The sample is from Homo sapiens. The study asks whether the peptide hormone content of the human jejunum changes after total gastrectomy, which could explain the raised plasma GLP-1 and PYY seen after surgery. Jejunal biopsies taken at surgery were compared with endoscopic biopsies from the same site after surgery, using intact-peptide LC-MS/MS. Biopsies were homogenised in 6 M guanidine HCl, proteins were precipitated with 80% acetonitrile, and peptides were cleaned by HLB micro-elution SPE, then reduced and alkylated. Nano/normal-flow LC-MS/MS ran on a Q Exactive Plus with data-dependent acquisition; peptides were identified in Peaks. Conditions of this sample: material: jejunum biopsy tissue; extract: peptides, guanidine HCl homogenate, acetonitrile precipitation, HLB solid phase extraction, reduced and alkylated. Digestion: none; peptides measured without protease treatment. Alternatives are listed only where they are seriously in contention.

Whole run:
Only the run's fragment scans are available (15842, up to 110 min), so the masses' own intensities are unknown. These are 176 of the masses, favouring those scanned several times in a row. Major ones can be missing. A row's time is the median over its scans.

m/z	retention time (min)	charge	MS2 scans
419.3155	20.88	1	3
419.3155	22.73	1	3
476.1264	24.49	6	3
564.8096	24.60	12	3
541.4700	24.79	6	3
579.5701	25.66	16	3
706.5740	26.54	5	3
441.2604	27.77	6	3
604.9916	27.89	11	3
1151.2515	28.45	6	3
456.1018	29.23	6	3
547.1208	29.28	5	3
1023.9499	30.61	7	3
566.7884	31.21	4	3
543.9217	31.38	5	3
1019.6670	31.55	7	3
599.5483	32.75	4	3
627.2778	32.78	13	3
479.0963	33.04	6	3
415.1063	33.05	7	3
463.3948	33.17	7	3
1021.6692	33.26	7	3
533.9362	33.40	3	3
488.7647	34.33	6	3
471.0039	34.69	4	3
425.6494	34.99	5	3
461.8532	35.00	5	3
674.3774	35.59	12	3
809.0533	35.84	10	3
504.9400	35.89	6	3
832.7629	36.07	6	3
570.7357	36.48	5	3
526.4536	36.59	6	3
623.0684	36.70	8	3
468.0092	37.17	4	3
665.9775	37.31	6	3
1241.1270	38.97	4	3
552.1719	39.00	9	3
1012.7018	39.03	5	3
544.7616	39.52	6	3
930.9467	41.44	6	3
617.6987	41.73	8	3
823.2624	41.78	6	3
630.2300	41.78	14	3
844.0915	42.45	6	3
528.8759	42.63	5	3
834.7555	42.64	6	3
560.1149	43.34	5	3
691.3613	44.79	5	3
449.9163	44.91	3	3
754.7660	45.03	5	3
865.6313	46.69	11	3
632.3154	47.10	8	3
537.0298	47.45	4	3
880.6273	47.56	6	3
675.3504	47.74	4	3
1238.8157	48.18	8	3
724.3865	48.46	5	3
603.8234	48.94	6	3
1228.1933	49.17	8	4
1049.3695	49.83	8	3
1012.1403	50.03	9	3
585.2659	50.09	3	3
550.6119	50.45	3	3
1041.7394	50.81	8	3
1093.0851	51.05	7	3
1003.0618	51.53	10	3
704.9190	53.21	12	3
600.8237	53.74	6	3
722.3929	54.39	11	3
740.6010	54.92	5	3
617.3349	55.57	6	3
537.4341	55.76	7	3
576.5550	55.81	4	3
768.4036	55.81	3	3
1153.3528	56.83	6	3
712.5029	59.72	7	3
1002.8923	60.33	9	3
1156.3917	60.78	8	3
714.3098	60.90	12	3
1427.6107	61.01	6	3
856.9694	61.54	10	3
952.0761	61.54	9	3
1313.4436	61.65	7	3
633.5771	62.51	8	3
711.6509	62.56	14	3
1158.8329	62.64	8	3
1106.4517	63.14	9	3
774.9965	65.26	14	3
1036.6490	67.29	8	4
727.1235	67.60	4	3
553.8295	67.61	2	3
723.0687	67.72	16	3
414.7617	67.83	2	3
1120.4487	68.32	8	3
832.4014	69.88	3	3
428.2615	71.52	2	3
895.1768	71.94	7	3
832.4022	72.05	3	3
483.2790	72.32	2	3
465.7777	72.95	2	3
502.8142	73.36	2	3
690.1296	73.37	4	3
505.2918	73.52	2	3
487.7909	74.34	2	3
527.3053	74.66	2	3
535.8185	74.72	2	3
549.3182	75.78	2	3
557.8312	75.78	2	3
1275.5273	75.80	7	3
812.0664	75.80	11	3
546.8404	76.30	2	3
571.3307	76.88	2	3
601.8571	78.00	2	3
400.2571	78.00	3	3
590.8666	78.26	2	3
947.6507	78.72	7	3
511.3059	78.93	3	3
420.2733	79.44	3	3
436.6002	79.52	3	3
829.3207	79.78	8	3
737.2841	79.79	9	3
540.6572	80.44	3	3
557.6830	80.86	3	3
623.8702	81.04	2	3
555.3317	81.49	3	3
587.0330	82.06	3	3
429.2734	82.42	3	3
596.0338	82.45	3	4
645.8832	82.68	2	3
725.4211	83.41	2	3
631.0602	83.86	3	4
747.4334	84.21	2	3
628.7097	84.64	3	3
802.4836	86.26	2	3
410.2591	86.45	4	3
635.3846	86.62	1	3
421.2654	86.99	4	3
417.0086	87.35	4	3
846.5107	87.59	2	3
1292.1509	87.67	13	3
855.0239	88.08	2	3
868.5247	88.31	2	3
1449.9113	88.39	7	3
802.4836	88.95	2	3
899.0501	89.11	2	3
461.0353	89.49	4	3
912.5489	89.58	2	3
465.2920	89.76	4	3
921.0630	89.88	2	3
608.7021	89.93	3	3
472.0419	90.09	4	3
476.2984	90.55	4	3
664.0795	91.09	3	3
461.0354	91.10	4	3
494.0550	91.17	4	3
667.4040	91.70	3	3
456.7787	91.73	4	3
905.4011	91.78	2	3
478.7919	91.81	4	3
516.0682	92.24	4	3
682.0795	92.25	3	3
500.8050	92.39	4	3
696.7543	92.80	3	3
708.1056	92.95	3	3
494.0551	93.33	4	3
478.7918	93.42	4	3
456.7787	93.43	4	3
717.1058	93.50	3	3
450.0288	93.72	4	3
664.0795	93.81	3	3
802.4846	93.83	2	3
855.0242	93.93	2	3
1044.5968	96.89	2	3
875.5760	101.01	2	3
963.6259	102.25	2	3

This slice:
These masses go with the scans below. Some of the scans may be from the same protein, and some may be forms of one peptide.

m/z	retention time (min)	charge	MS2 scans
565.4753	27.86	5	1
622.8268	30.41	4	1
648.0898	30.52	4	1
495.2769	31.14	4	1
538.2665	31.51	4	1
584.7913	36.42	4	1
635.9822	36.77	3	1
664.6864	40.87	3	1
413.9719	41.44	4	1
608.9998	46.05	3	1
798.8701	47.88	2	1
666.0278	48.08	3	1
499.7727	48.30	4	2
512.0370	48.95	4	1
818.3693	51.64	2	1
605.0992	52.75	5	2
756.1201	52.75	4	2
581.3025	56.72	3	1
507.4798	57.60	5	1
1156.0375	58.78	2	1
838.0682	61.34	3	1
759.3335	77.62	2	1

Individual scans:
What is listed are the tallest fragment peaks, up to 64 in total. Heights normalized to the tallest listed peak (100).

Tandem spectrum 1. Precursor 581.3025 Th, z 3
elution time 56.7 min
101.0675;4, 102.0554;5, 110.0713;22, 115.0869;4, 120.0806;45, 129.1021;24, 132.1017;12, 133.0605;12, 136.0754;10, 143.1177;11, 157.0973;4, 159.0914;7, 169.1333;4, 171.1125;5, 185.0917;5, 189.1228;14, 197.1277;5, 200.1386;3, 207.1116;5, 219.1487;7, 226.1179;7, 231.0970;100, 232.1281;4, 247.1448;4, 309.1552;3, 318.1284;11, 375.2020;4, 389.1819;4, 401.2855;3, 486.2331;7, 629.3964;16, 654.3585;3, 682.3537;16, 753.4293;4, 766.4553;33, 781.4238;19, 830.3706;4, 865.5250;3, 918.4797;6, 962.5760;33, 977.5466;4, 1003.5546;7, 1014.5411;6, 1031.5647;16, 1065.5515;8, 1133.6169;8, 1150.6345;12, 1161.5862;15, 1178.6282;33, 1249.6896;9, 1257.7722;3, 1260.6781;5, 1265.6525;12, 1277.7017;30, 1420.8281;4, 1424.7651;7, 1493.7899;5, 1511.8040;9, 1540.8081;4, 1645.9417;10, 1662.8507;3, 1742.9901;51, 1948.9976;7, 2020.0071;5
Possible sequences:
1) SRKPSTFNLFVFSPD 0.90
Source protein: Alpha-L-iduronidase (IDUA, P35475)
Explained peaks: imm F 120.0806 | y2 231.0970 | y3 318.1284 | FNL internal 375.2020 | b8 918.4797 | b9-NH3 1014.5411 | b9 1031.5647 | a10 1150.6345 | b10 1178.6282 | b11-NH3 1260.6781 | b11 1277.7017 | b12 1424.7651 | b13-H2O 1493.7899 | b13 1511.8040

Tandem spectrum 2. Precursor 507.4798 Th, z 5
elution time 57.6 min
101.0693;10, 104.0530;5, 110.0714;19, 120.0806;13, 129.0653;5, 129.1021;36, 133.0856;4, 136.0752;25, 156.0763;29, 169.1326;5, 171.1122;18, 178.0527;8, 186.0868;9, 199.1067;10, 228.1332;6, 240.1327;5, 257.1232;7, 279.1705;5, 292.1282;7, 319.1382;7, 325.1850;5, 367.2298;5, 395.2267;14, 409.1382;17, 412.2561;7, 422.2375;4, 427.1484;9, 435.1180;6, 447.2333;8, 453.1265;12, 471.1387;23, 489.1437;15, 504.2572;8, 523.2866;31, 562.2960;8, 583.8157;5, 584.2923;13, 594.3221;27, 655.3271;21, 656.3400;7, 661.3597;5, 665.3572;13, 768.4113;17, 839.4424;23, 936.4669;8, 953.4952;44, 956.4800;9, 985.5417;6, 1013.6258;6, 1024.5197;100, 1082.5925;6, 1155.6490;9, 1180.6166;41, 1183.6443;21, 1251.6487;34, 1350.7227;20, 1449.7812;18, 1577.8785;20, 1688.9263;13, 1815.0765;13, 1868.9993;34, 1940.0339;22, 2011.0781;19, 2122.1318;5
Possible sequences:
1) TPPVQAAYQKVVAGVANALAHKYH 0.99
Source protein: Hemoglobin subunit beta (HBB, P68871) (or a close relative)
Explained peaks: imm Q 101.0693 | imm H 110.0714 | AG internal 129.0653 | imm Y 136.0752 | y1 156.0763 | a2 171.1122 | AN internal 186.0868 | b2 199.1067 | VQ internal 228.1332 | ANA internal 257.1232 | YQ internal 292.1282 | y2 319.1382 | PVQ internal 325.1850 | a4 367.2298 | b4 395.2267 | PPVQ internal 422.2375 | y3 447.2333 | y9-NH3^2+ 504.2572 | b5 523.2866 | y10^2+ 562.2960 | b11-NH3^2+ 583.8157 | y4 584.2923 | b6 594.3221 | y5 655.3271 | b7 665.3572 | y6 768.4113 | y7 839.4424 | y8-NH3 936.4669 | y8 953.4952 | b9 956.4800 | y9 1024.5197 | a11 1155.6490 | y11 1180.6166 | b11 1183.6443 | y12 1251.6487 | y13 1350.7227 | y14 1449.7812 | y15 1577.8785 | y16-NH3 1688.9263 | y17 1868.9993 | y18 1940.0339 | y19 2011.0781 | y20-NH3 2122.1318

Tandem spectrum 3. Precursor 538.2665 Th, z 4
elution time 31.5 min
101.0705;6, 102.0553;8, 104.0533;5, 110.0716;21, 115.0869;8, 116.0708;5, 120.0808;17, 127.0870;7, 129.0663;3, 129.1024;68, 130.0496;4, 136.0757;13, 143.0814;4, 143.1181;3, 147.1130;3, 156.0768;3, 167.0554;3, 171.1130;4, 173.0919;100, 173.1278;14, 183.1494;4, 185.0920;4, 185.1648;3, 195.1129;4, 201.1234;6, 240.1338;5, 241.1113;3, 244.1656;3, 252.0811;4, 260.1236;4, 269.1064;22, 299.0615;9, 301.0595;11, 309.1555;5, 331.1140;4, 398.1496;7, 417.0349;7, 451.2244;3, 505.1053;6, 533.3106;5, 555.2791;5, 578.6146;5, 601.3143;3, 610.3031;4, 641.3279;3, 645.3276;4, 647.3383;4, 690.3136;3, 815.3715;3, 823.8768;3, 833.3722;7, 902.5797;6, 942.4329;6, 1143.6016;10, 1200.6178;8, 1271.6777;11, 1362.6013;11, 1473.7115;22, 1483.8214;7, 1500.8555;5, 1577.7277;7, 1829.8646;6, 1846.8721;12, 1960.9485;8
Possible sequences:
1) MHEALHNHYTQKSLSLSPG 0.90
Source protein: Immunoglobulin gamma-1 heavy chain (P0DOX5)
Explained peaks: imm Q 101.0705 | imm E 102.0553 | imm M 104.0533 | imm H 110.0716 | imm Y 136.0757 | y2 173.0919 | a2 241.1113 | y3 260.1236 | b2 269.1064 | b3 398.1496 | b7 833.3722 | b11 1362.6013 | b13 1577.7277 | b17-NH3 1960.9485

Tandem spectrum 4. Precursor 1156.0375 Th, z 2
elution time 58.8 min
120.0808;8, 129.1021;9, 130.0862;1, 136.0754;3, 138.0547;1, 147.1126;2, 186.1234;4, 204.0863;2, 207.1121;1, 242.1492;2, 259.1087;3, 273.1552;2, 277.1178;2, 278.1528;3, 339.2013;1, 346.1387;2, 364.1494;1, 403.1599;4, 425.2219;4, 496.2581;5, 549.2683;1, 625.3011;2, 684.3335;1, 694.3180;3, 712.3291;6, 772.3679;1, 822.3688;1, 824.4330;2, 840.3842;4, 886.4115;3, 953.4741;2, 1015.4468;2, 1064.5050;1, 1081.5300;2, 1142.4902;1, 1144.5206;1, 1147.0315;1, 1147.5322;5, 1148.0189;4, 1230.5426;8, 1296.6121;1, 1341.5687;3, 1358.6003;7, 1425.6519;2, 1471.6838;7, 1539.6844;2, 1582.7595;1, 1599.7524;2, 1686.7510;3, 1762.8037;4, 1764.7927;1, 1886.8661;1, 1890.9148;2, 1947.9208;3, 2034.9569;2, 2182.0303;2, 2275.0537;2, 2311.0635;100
Possible sequences:
1) [+42.0106]-SFSGKYQLQSQENFEAFMK 0.99
Source protein: Fatty acid-binding protein, liver (FABP1, P07148)
Explained peaks: imm F 120.0808 | y1-H2O 129.1021 | y1-NH3 130.0862 | imm Y 136.0754 | y1 147.1126 | GK internal 186.1234 | QL internal 242.1492 | b2-H2O 259.1087 | SGK internal 273.1552 | b2 277.1178 | y2 278.1528 | b3-H2O 346.1387 | b3 364.1494 | b4-H2O 403.1599 | y3 425.2219 | y4 496.2581 | b5 549.2683 | y5 625.3011 | a6 684.3335 | b6-H2O 694.3180 | b6 712.3291 | y6 772.3679 | b7-H2O 822.3688 | b7 840.3842 | y7 886.4115 | b8 953.4741 | y8 1015.4468 | b9-NH3 1064.5050 | b9 1081.5300 | parent-H2O^2+ 1147.0315 | parent-NH3^2+ 1147.5322 | y10 1230.5426 | b11 1296.6121 | y11-NH3 1341.5687 | y11 1358.6003 | b12 1425.6519 | y12 1471.6838 | y13 1599.7524 | y14 1762.8037 | b16 1886.8661 | y15 1890.9148 | y16 1947.9208 | y17 2034.9569 | y18 2182.0303 | parent 2311.0635

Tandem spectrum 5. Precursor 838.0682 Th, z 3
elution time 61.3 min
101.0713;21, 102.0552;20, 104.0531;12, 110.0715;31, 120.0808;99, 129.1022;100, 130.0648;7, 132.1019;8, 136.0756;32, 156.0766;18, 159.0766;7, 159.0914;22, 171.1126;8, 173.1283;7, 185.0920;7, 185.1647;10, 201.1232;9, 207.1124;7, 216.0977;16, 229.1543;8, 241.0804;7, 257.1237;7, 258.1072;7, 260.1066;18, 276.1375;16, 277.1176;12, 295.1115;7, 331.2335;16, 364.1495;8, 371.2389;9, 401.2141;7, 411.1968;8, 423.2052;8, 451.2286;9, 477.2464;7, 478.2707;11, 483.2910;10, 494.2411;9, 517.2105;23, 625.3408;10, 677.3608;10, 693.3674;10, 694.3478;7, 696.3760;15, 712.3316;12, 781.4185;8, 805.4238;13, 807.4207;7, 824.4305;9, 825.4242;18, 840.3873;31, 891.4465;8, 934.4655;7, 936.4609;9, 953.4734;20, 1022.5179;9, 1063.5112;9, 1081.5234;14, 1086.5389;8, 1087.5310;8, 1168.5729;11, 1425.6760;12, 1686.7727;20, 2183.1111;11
Possible sequences:
1) TGSADALVSLWDVDELVC[+57.0215]VRC[+57.0215]F 0.55
2) other 0.45
Source protein: THO complex subunit 3 (THOC3, Q96J01), if the peptide is right
Explained peaks: imm E 102.0552 | imm F 120.0808 | b2 159.0766 | imm W 159.0914 | GSA internal 216.0977 | ADA internal 258.1072 | y7^2+ 477.2464 | y6 840.3873 | y7-NH3 936.4609 | y7 953.4734 | y20-H2O^2+ 1168.5729

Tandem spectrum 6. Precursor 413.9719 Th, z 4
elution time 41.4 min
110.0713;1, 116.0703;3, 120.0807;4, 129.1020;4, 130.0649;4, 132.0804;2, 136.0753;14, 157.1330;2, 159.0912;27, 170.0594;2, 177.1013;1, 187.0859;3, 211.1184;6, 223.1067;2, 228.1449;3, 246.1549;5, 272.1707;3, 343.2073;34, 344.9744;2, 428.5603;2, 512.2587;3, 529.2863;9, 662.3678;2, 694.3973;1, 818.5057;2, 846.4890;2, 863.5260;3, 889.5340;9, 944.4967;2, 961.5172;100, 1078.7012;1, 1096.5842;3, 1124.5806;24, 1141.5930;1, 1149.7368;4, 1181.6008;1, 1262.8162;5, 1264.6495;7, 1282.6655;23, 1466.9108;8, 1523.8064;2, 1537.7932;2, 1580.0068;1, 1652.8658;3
Possible sequences:
1) SYRVRALDYWARP 0.99
Source protein: Alpha-L-iduronidase (IDUA, P35475)
Explained peaks: y1 116.0703 | imm Y 136.0753 | imm W 159.0912 | a2 223.1067 | RA internal 228.1449 | y2 272.1707 | y3 343.2073 | y4-NH3 512.2587 | y4 529.2863 | b5 662.3678 | b7 846.4890 | b8-NH3 944.4967 | b8 961.5172 | a9 1096.5842 | b9 1124.5806 | b12 1537.7932 | parent 1652.8658

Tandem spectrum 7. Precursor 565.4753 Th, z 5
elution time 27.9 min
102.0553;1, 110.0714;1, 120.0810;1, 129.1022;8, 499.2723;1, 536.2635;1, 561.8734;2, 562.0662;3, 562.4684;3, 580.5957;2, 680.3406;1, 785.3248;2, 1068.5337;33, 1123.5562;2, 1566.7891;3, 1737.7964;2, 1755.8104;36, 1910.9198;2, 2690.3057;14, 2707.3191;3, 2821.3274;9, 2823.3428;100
Possible sequences:
1) GMRNQIRPDVRQDESQKWRHGDD 0.60
2) other 0.40
Source protein: Autophagy-related protein 2 homolog B (ATG2B, Q96BY7), if the peptide is right
Explained peaks: imm E 102.0553 | imm H 110.0714 | parent-H2O^5+ 561.8734 | parent-NH3^5+ 562.0662 | b17^3+ 680.3406 | y6 785.3248 | b9 1068.5337 | b13 1566.7891 | y14-H2O 1737.7964 | y14 1755.8104 | b16 1910.9198 | b22 2690.3057 | parent 2823.3428

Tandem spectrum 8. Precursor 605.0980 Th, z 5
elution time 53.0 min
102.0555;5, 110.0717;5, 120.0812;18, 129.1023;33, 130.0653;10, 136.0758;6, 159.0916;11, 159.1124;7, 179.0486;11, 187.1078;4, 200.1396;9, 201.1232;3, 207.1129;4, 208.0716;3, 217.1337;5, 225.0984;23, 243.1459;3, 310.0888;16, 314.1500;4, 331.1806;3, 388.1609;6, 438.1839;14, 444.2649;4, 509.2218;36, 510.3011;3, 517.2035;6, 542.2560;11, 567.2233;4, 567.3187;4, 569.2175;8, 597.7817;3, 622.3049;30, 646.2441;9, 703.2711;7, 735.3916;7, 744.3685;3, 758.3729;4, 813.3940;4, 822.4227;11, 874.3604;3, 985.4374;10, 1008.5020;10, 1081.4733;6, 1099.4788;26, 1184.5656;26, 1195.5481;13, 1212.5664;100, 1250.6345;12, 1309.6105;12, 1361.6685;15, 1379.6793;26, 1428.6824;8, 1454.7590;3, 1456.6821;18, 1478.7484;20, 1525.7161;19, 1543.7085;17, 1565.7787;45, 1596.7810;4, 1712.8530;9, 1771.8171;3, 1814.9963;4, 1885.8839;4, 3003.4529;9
Possible sequences:
1) SHHFVETFNIKPQDLHKC[+57.0215]IARC[+57.0215]HF 0.90
Source protein: HAUS augmin-like complex subunit 6 (HAUS6, Q7Z4H7)
Explained peaks: imm E 102.0555 | imm H 110.0717 | imm F 120.0812 | b2 225.0984 | b4 509.2218 | b10-H2O^2+ 597.7817 | b8 985.4374 | b9-H2O 1081.4733 | b9 1099.4788 | a10 1184.5656 | b10-NH3 1195.5481 | b10 1212.5664 | b23^2+ 1428.6824 | y11 1456.6821 | b13 1565.7787

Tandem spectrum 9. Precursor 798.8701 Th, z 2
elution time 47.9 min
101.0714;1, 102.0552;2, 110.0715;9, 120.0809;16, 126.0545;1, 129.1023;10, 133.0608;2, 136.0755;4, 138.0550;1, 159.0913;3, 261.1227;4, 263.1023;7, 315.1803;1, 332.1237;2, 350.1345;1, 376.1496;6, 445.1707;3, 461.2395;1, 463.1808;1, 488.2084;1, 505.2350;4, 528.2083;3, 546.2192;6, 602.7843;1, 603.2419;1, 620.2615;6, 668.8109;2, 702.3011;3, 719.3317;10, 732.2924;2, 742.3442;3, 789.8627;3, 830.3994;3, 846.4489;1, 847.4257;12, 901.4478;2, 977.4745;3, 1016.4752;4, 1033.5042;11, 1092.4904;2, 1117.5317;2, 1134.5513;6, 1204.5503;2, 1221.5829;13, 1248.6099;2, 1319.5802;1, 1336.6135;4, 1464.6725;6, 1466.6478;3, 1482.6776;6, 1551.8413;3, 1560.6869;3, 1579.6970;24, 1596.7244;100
Possible sequences:
1) [+42.0106]-AFDSTWKVDRSEN 0.99
Source protein: Fatty acid-binding protein, intestinal (FABP2, P12104)
Explained peaks: imm E 102.0552 | imm F 120.0809 | y1 133.0608 | imm W 159.0913 | b2 261.1227 | FD internal 263.1023 | WK internal 315.1803 | FDS-H2O internal 332.1237 | FDS internal 350.1345 | b3 376.1496 | b4-H2O 445.1707 | b4 463.1808 | y4-NH3 488.2084 | y4 505.2350 | b5-H2O 546.2192 | y10-NH3^2+ 602.7843 | y5-NH3 603.2419 | y5 620.2615 | y11^2+ 668.8109 | y6-NH3 702.3011 | y6 719.3317 | b6-H2O 732.2924 | y12^2+ 742.3442 | parent-H2O^2+ 789.8627 | y7-NH3 830.3994 | y7 847.4257 | b8 977.4745 | y8-NH3 1016.4752 | y8 1033.5042 | b9 1092.4904 | y9-NH3 1117.5317 | y9 1134.5513 | y10-NH3 1204.5503 | y10 1221.5829 | b10 1248.6099 | y11-NH3 1319.5802 | y11 1336.6135 | b12 1464.6725 | y12-NH3 1466.6478 | parent 1596.7244

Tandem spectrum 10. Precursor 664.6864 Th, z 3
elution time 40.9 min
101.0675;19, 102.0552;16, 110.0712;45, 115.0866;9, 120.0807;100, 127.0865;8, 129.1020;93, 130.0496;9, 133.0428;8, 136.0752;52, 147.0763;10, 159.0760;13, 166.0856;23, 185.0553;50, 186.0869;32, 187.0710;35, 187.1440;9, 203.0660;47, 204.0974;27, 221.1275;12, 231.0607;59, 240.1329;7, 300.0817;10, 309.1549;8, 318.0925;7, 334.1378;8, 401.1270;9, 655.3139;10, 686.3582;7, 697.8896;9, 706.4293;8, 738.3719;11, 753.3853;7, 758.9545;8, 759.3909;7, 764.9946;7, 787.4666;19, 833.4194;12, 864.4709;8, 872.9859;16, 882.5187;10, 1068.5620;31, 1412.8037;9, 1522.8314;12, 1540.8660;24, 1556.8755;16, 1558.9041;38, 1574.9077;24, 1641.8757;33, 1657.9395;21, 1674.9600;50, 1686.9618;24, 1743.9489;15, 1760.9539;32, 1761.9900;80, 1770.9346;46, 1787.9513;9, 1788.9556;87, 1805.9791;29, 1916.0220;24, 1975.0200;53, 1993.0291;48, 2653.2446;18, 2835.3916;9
Possible sequences:
1) DDSTGNVRKLVKVQTFQG 0.90
Source protein: Meprin A subunit alpha (MEP1A, Q16819)
Explained peaks: imm F 120.0807 | TG internal 159.0760 | y2-H2O 186.0869 | y2-NH3 187.0710 | a2 203.0660 | y2 204.0974 | b2 231.0607 | b3-H2O 300.0817 | b3 318.0925 | y3-NH3 334.1378 | b4-H2O 401.1270 | b13-H2O^2+ 697.8896 | y13^2+ 758.9545 | y14^2+ 787.4666 | y16-NH3^2+ 872.9859 | b14-H2O 1522.8314 | y14-NH3 1556.8755 | b15 1641.8757 | y15-NH3 1657.9395 | y15 1674.9600 | a16 1760.9539 | y16 1761.9900 | b16-H2O 1770.9346 | b16 1788.9556

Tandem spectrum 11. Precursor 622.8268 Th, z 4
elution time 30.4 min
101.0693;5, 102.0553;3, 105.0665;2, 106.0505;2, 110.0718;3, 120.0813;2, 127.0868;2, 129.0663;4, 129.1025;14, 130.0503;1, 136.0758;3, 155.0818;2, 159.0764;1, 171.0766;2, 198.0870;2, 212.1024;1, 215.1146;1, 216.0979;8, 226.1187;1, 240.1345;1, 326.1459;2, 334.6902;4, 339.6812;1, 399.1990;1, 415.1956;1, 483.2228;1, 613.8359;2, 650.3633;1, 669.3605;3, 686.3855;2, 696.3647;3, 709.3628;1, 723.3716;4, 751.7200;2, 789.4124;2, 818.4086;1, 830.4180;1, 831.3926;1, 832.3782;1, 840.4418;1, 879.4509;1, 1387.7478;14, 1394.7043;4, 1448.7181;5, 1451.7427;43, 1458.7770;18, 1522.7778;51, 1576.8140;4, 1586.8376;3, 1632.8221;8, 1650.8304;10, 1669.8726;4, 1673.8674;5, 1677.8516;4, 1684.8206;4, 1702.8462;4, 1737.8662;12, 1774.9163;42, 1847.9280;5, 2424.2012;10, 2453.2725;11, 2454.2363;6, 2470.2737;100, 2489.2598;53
Possible sequences:
1) QEKNTLPTKETIEQEKRSEIS 0.90
Source protein: Thymosin beta-10 (TMSB10, P63313)
Explained peaks: a1 101.0693 | imm E 102.0553 | y1 106.0505 | b4-NH3 483.2228 | b6-H2O 696.3647 | y15-NH3^2+ 879.4509 | y12 1448.7181 | y13 1576.8140 | y14 1677.8516 | y15 1774.9163

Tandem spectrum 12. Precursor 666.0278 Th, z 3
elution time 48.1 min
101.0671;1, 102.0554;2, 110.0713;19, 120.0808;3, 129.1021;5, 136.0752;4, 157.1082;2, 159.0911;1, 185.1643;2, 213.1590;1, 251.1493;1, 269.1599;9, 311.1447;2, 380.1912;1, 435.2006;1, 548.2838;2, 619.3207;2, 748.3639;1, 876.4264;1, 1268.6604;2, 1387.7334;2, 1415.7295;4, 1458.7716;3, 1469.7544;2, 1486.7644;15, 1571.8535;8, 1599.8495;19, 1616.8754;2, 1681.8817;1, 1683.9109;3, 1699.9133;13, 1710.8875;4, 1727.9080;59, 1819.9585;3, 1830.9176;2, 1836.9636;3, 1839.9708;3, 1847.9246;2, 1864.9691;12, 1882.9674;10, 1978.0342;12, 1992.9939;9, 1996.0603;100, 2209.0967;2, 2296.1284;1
Possible sequences:
1) RPPQFTRAQWFAIQHI 0.90
Source protein: Eosinophil cationic protein (RNASE3, P12724)
Explained peaks: imm H 110.0713 | imm F 120.0808 | imm W 159.0911 | y2-H2O 251.1493 | y2 269.1599 | y3-NH3 380.1912 | b10 1268.6604 | a11 1387.7334 | b11 1415.7295 | a12 1458.7716 | b12 1486.7644 | a13 1571.8535 | b13 1599.8495 | a14 1699.9133 | b14-NH3 1710.8875 | b14 1727.9080 | a15 1836.9636 | y15 1839.9708 | b15-NH3 1847.9246 | b15 1864.9691 | parent 1996.0603

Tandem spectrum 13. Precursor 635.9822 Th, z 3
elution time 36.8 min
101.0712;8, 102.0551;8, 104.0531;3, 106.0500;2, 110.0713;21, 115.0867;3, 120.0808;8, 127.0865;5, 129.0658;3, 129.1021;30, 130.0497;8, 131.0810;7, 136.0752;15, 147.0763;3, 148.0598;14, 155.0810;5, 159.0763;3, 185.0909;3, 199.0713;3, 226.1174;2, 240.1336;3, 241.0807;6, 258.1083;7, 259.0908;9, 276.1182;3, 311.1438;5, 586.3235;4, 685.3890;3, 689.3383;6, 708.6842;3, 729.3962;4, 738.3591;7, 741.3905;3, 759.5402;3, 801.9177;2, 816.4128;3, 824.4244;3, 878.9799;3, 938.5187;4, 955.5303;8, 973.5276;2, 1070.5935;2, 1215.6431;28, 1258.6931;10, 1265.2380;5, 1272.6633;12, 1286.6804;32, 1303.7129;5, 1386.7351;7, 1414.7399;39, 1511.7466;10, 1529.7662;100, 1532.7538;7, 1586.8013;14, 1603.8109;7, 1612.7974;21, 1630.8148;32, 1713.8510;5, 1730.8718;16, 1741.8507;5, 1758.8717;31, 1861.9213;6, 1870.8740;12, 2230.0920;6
Possible sequences:
1) EELRRSLAPYAQDTQE 0.99
Source protein: Apolipoprotein A-IV (APOA4, P06727)
Explained peaks: imm Q 101.0712 | a1 102.0551 | y1-H2O 130.0497 | imm Y 136.0752 | y1 148.0598 | b2-H2O 241.0807 | y2-H2O 258.1083 | b2 259.0908 | y2 276.1182 | y14^2+ 824.4244 | b8 955.5303 | b10 1215.6431 | a11 1258.6931 | b11 1286.6804 | b12 1414.7399 | b13-H2O 1511.7466 | b13 1529.7662 | b14-H2O 1612.7974 | b14 1630.8148 | a15 1730.8718 | b15-NH3 1741.8507 | b15 1758.8717

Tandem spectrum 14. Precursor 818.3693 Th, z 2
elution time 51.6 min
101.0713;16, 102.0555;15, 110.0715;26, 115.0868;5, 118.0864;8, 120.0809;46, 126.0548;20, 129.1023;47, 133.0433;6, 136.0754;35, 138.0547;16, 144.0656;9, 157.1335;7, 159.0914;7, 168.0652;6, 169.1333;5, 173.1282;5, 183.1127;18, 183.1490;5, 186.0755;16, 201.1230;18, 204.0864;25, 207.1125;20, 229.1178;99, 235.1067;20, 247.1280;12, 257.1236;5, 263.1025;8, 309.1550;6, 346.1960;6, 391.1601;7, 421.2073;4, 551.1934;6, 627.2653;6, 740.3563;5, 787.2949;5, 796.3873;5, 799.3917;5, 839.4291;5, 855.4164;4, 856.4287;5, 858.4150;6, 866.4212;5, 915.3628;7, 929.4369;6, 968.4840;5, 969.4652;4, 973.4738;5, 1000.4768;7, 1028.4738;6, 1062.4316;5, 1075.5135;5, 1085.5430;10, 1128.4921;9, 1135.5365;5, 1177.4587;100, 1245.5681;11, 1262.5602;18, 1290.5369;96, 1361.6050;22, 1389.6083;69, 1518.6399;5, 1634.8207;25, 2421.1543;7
Possible sequences:
1) DFQC[+57.0215]PREEDIVEV 0.99
Source protein: Proteoglycan 3 (PRG3, Q9Y2Y8)
Explained peaks: imm Q 101.0713 | imm E 102.0555 | y1 118.0864 | imm F 120.0809 | imm C(cam) 133.0433 | y2-H2O 229.1178 | a2 235.1067 | y2 247.1280 | b2 263.1025 | y3 346.1960 | b3 391.1601 | b4 551.1934 | PREEDI internal 740.3563 | b7-H2O 915.3628 | b8 1062.4316 | y9 1085.5430 | b9 1177.4587 | y10 1245.5681 | b10 1290.5369 | a11 1361.6050 | b11 1389.6083 | b12 1518.6399

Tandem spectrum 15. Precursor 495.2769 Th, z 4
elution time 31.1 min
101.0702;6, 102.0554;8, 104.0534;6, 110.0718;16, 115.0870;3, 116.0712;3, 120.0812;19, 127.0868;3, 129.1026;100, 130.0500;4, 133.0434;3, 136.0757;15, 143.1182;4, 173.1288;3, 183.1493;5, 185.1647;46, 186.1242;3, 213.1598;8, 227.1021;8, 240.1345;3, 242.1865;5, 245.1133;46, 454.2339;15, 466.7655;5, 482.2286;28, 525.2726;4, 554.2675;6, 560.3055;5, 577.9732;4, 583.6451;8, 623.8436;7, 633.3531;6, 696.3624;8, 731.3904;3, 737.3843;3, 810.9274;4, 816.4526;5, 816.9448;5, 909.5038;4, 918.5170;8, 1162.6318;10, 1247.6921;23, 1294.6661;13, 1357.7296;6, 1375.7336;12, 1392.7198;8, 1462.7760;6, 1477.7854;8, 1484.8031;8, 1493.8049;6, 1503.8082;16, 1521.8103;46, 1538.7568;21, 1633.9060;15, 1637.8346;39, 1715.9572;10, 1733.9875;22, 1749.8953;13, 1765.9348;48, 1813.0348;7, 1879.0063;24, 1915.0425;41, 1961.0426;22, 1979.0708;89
Possible sequences:
1) VIKVFNDMKVRKSSTPE 0.90
Source protein: Cofilin-1 (CFL1, P23528)
Explained peaks: imm E 102.0554 | imm M 104.0534 | imm F 120.0812 | y1-H2O 130.0500 | a2 185.1647 | b2 213.1598 | y2-H2O 227.1021 | y2 245.1133 | y12^2+ 696.3624 | b7 816.4526 | y10 1162.6318 | y13 1538.7568 | y14 1637.8346 | b15-H2O 1715.9572 | b15 1733.9875 | y15 1765.9348 | b16-H2O 1813.0348 | y16 1879.0063

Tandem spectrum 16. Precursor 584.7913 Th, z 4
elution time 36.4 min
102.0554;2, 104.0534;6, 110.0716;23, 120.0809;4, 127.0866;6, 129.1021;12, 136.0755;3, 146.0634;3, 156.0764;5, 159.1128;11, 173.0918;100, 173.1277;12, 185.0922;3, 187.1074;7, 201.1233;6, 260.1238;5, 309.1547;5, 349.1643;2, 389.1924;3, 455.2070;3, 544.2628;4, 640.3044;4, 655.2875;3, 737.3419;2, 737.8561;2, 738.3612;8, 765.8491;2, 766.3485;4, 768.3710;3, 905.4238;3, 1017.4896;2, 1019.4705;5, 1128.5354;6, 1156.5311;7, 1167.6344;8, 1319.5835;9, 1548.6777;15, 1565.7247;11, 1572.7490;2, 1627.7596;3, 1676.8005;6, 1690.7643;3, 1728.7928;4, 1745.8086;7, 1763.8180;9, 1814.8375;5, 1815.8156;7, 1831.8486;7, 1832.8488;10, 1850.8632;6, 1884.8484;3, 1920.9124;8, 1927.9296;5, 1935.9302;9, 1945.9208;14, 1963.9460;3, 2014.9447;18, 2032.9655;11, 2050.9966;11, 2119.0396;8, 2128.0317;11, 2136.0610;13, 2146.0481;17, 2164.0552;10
Compared with scan 3, this peptide measures about 186.10 Da heavier. The peaks in common include scan 3's y2 and y3. Moved by the same mass: that scan's b2 to 455.2070 (b4 here), b7 to 1019.4705 (b9 here), b13 to 1763.8180 (b15 here).
Possible sequences:
1) SVMHEALHNHYTQKSLSLSPG 0.99
Source protein: Immunoglobulin gamma-1 heavy chain (P0DOX5)
Explained peaks: imm E 102.0554 | imm M 104.0534 | imm H 110.0716 | imm Y 136.0755 | a2 159.1128 | y2 173.0918 | SL-CO internal 173.1277 | SP internal 185.0922 | b2 187.1074 | SL internal 201.1233 | y3 260.1238 | b4 455.2070 | b6 655.2875 | b13-H2O^2+ 765.8491 | b13-NH3^2+ 766.3485 | b7 768.3710 | b8 905.4238 | b9 1019.4705 | a10 1128.5354 | b10 1156.5311 | b11 1319.5835 | b14 1676.8005 | b15-H2O 1745.8086 | b15 1763.8180 | b17-H2O 1945.9208 | b17 1963.9460 | a19 2136.0610 | b19-H2O 2146.0481 | b19 2164.0552

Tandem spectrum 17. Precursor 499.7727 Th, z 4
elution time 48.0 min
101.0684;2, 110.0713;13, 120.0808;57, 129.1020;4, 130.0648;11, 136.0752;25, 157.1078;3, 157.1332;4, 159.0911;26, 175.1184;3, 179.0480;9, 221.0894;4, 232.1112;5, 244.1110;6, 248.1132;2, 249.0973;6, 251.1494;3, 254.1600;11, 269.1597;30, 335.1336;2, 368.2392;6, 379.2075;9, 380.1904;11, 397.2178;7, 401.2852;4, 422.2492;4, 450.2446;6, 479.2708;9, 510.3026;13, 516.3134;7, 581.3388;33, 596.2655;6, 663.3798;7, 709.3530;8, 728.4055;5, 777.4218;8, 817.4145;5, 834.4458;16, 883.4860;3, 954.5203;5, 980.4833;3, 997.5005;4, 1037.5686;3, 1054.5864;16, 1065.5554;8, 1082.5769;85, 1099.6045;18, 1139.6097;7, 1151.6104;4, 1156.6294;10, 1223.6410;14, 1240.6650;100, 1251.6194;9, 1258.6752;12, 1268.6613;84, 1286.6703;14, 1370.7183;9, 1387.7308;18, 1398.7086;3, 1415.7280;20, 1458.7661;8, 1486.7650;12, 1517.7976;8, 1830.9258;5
Same neutral mass as scan 12, in a different charge state and at about the same time. The peaks in common include scan 12's b10, b11, b12 and y2.
Possible sequences:
1) RPPQFTRAQWFAIQHI 0.99
Source protein: Eosinophil cationic protein (RNASE3, P12724)
Explained peaks: imm H 110.0713 | imm F 120.0808 | imm W 159.0911 | y2-H2O 251.1494 | b2 254.1600 | y2 269.1597 | y3-H2O 379.2075 | y3-NH3 380.1904 | y3 397.2178 | AIQH internal 450.2446 | b4 479.2708 | y4 510.3026 | y5 581.3388 | y6 728.4055 | b7 883.4860 | b8 954.5203 | a9 1054.5864 | b9-NH3 1065.5554 | b9 1082.5769 | a10 1240.6650 | b10 1268.6613 | y11 1370.7183 | a11 1387.7308 | b11-NH3 1398.7086 | b11 1415.7280 | a12 1458.7661 | b12 1486.7650 | y12 1517.7976

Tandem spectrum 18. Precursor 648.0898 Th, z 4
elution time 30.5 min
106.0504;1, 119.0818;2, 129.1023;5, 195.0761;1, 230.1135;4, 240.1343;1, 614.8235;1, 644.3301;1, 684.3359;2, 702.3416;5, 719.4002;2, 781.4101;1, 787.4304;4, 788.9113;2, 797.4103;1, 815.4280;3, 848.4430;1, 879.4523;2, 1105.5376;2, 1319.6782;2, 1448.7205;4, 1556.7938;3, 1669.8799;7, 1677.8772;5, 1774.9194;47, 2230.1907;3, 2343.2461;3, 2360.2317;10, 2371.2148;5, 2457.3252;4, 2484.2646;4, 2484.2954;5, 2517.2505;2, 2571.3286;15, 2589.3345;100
Against scan 11, the neutral mass is about 101.05 Da heavier. Recurring here: scan 11's y1, y12, y14 and y15.
Possible sequences:
1) TQEKNTLPTKETIEQEKRSEIS 0.99
Source protein: Thymosin beta-10 (TMSB10, P63313)
Explained peaks: y1 106.0504 | b2 230.1135 | b6-H2O 684.3359 | b6 702.3416 | y6 719.4002 | a7 787.4304 | y13^2+ 788.9113 | b7-H2O 797.4103 | b7 815.4280 | y7 848.4430 | y15-NH3^2+ 879.4523 | y9 1105.5376 | y11 1319.6782 | y12 1448.7205 | y14 1677.8772 | y15 1774.9194 | y20 2360.2317 | b20 2371.2148 | b21 2484.2954 | parent 2589.3345

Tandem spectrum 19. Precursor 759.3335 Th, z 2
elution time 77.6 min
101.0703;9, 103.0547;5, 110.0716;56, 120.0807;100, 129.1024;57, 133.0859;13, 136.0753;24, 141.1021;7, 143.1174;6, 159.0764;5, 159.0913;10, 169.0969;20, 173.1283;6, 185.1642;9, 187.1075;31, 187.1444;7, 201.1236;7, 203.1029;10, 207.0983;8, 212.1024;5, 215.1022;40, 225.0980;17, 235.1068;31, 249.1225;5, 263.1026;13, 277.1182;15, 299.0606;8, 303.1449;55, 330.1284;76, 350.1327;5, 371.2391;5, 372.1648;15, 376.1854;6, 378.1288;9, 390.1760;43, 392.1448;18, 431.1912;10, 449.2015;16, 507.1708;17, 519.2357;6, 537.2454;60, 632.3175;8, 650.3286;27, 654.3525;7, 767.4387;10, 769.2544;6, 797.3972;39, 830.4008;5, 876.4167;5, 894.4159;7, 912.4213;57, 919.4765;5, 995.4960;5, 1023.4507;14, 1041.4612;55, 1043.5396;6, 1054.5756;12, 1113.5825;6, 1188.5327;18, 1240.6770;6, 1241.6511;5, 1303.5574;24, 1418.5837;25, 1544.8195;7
Possible sequences:
1) VDDFEDFIFSHF 0.99
Source protein: Pre-B-cell leukemia transcription factor-interacting protein 1 (PBXIP1, Q96AQ6)
Explained peaks: imm H 110.0716 | imm F 120.0807 | a2 187.1075 | b2 215.1022 | SH internal 225.0980 | FS internal 235.1068 | FE-CO internal 249.1225 | DF internal 263.1026 | FE internal 277.1182 | y2 303.1449 | b3 330.1284 | y3-H2O 372.1648 | DFI internal 376.1854 | DDF internal 378.1288 | y3 390.1760 | DFE internal 392.1448 | DDFE internal 507.1708 | y4-H2O 519.2357 | y4 537.2454 | y5-H2O 632.3175 | y5 650.3286 | y6 797.3972 | y7-H2O 894.4159 | y7 912.4213 | y8-H2O 1023.4507 | y8 1041.4612 | y9 1188.5327 | y10 1303.5574 | y11 1418.5837

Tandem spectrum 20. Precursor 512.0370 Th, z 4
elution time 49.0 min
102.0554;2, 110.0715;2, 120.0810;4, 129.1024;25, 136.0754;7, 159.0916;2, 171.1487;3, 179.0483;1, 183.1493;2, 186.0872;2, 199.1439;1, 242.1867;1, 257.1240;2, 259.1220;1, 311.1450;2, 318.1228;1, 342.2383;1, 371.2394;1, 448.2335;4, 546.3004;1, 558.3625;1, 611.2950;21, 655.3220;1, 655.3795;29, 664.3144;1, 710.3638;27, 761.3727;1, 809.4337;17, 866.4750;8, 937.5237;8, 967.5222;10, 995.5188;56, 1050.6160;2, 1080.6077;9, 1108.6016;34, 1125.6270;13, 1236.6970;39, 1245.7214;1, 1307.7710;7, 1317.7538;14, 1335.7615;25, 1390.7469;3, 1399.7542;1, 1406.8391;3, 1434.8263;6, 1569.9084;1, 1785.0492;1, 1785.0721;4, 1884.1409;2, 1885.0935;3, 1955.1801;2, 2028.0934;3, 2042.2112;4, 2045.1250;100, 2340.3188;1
Possible sequences: not identified

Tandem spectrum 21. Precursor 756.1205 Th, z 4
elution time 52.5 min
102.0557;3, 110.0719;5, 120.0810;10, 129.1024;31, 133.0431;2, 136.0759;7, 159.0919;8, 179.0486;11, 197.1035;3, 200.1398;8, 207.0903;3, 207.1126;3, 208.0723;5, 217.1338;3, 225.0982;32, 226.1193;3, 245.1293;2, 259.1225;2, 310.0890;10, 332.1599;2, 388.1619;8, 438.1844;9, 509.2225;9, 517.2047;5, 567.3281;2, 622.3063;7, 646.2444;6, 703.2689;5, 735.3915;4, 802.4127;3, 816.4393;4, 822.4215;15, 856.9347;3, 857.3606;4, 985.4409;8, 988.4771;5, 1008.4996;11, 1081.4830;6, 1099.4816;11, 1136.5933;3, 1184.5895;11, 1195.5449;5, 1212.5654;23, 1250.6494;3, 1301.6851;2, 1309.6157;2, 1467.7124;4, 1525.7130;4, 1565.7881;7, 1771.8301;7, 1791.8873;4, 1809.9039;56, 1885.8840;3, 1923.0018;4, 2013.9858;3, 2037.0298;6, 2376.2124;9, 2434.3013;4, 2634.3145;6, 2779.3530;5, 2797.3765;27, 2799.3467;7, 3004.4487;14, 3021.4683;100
The same neutral mass as scan 8, in a different charge state. Shared peaks include scan 8's b2, b4, b8, b9, b10 and b13.
Possible sequences:
1) SHHFVETFNIKPQDLHKC[+57.0215]IARC[+57.0215]HF 0.85
2) SHHFVETFNIPKQDLHKC[+57.0215]IARC[+57.0215]HF 0.05
The order of two neighbouring residues is in doubt.
Source protein: HAUS augmin-like complex subunit 6 (HAUS6, Q7Z4H7)
Explained peaks (top candidate): imm E 102.0557 | imm H 110.0719 | imm F 120.0810 | imm C(cam) 133.0431 | a2 197.1035 | b2-H2O 207.0903 | b2 225.0982 | b4 509.2225 | b8 985.4409 | b9-H2O 1081.4830 | b9 1099.4816 | a10 1184.5895 | b10-NH3 1195.5449 | b10 1212.5654 | y23^2+ 1467.7124 | b13 1565.7881 | y14-H2O 1791.8873 | y14 1809.9039 | y15 1923.0018 | y16 2037.0298 | y22-H2O 2779.3530 | y22 2797.3765 | parent 3021.4683

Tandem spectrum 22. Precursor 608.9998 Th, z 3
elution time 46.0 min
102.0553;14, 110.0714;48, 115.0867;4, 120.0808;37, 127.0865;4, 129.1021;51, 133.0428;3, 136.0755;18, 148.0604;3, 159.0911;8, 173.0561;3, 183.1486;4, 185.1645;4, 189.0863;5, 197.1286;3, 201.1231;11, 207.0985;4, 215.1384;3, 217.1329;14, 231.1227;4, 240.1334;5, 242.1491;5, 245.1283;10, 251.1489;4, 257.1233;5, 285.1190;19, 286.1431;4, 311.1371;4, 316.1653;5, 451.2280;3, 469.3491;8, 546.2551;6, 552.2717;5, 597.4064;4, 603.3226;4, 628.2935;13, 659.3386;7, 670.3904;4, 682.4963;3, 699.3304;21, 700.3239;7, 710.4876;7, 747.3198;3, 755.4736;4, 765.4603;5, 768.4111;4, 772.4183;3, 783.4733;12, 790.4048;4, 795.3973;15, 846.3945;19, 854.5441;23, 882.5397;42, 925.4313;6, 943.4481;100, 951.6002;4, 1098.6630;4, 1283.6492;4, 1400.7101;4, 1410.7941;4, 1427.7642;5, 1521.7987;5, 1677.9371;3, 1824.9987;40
Possible sequences:
1) GDLQKKLVPFATELHE 0.99
Source protein: Apolipoprotein A-IV (APOA4, P06727)
Explained peaks: imm E 102.0553 | imm H 110.0714 | imm F 120.0808 | y1 148.0604 | b2 173.0561 | VP internal 197.1286 | PF-CO internal 217.1329 | LQ internal 242.1491 | PF internal 245.1283 | LH internal 251.1489 | y2 285.1190 | b3 286.1431 | PFA internal 316.1653 | KKLV internal 469.3491 | PFATE internal 546.2551 | parent-NH3^3+ 603.3226 | y5 628.2935 | PFATEL internal 659.3386 | b6 670.3904 | y6 699.3304 | a7 755.4736 | b7-H2O 765.4603 | b7 783.4733 | y7 846.3945 | a8 854.5441 | b8 882.5397 | y8-H2O 925.4313 | y8 943.4481 | b13 1427.7642 | b15 1677.9371

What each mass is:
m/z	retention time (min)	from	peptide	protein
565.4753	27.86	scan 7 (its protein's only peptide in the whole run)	GMRNQIRPDVRQDESQKWRHGDD (uncertain)	ATG2B, if the peptide is right (rests on one peptide)
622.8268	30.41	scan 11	QEKNTLPTKETIEQEKRSEIS	TMSB10
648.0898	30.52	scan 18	TQEKNTLPTKETIEQEKRSEIS	TMSB10
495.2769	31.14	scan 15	VIKVFNDMKVRKSSTPE	CFL1
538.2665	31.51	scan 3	MHEALHNHYTQKSLSLSPG	Immunoglobulin gamma-1 heavy chain (P0DOX5)
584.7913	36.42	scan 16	SVMHEALHNHYTQKSLSLSPG	Immunoglobulin gamma-1 heavy chain (P0DOX5)
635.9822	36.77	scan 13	EELRRSLAPYAQDTQE	APOA4
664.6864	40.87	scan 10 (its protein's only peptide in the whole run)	DDSTGNVRKLVKVQTFQG	MEP1A (rests on one peptide)
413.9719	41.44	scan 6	SYRVRALDYWARP	IDUA
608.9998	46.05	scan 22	GDLQKKLVPFATELHE	APOA4
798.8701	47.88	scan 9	[+42.0106]-AFDSTWKVDRSEN	FABP2
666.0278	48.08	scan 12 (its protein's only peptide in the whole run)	RPPQFTRAQWFAIQHI	RNASE3 (rests on one peptide)
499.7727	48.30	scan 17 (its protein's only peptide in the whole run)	RPPQFTRAQWFAIQHI	RNASE3 (rests on one peptide)
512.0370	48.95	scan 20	unassigned	-
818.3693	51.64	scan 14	DFQC[+57.0215]PREEDIVEV	PRG3
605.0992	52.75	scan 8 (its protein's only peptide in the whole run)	SHHFVETFNIKPQDLHKC[+57.0215]IARC[+57.0215]HF	HAUS6 (rests on one peptide)
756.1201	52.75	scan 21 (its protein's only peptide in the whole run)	SHHFVETFNIKPQDLHKC[+57.0215]IARC[+57.0215]HF	HAUS6 (rests on one peptide)
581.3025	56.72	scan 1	SRKPSTFNLFVFSPD	IDUA
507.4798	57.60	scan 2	TPPVQAAYQKVVAGVANALAHKYH	HBB (or a close relative)
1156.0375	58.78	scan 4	[+42.0106]-SFSGKYQLQSQENFEAFMK	FABP1
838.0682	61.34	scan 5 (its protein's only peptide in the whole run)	TGSADALVSLWDVDELVC[+57.0215]VRC[+57.0215]F (uncertain)	THOC3, if the peptide is right (rests on one peptide)
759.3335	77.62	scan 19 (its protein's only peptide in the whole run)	VDDFEDFIFSHF	PBXIP1 (rests on one peptide)

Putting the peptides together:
- Scans 1 and 6: 2 peptides of Alpha-L-iduronidase (IDUA, P35475). These scans cover residues 596-610 and 617-629 of its 653 residues.
- Scans 3 and 16: 2 peptides of Immunoglobulin gamma-1 heavy chain (P0DOX5). These scans cover residues 428-448 of its 449 residues.
- Scans 11 and 18: 2 peptides of Thymosin beta-10 (TMSB10, P63313). These scans cover residues 23-44 of its 44 residues.
- Scans 13 and 22: 2 peptides of Apolipoprotein A-IV (APOA4, P06727). These scans cover residues 74-89 and 217-232 of its 396 residues.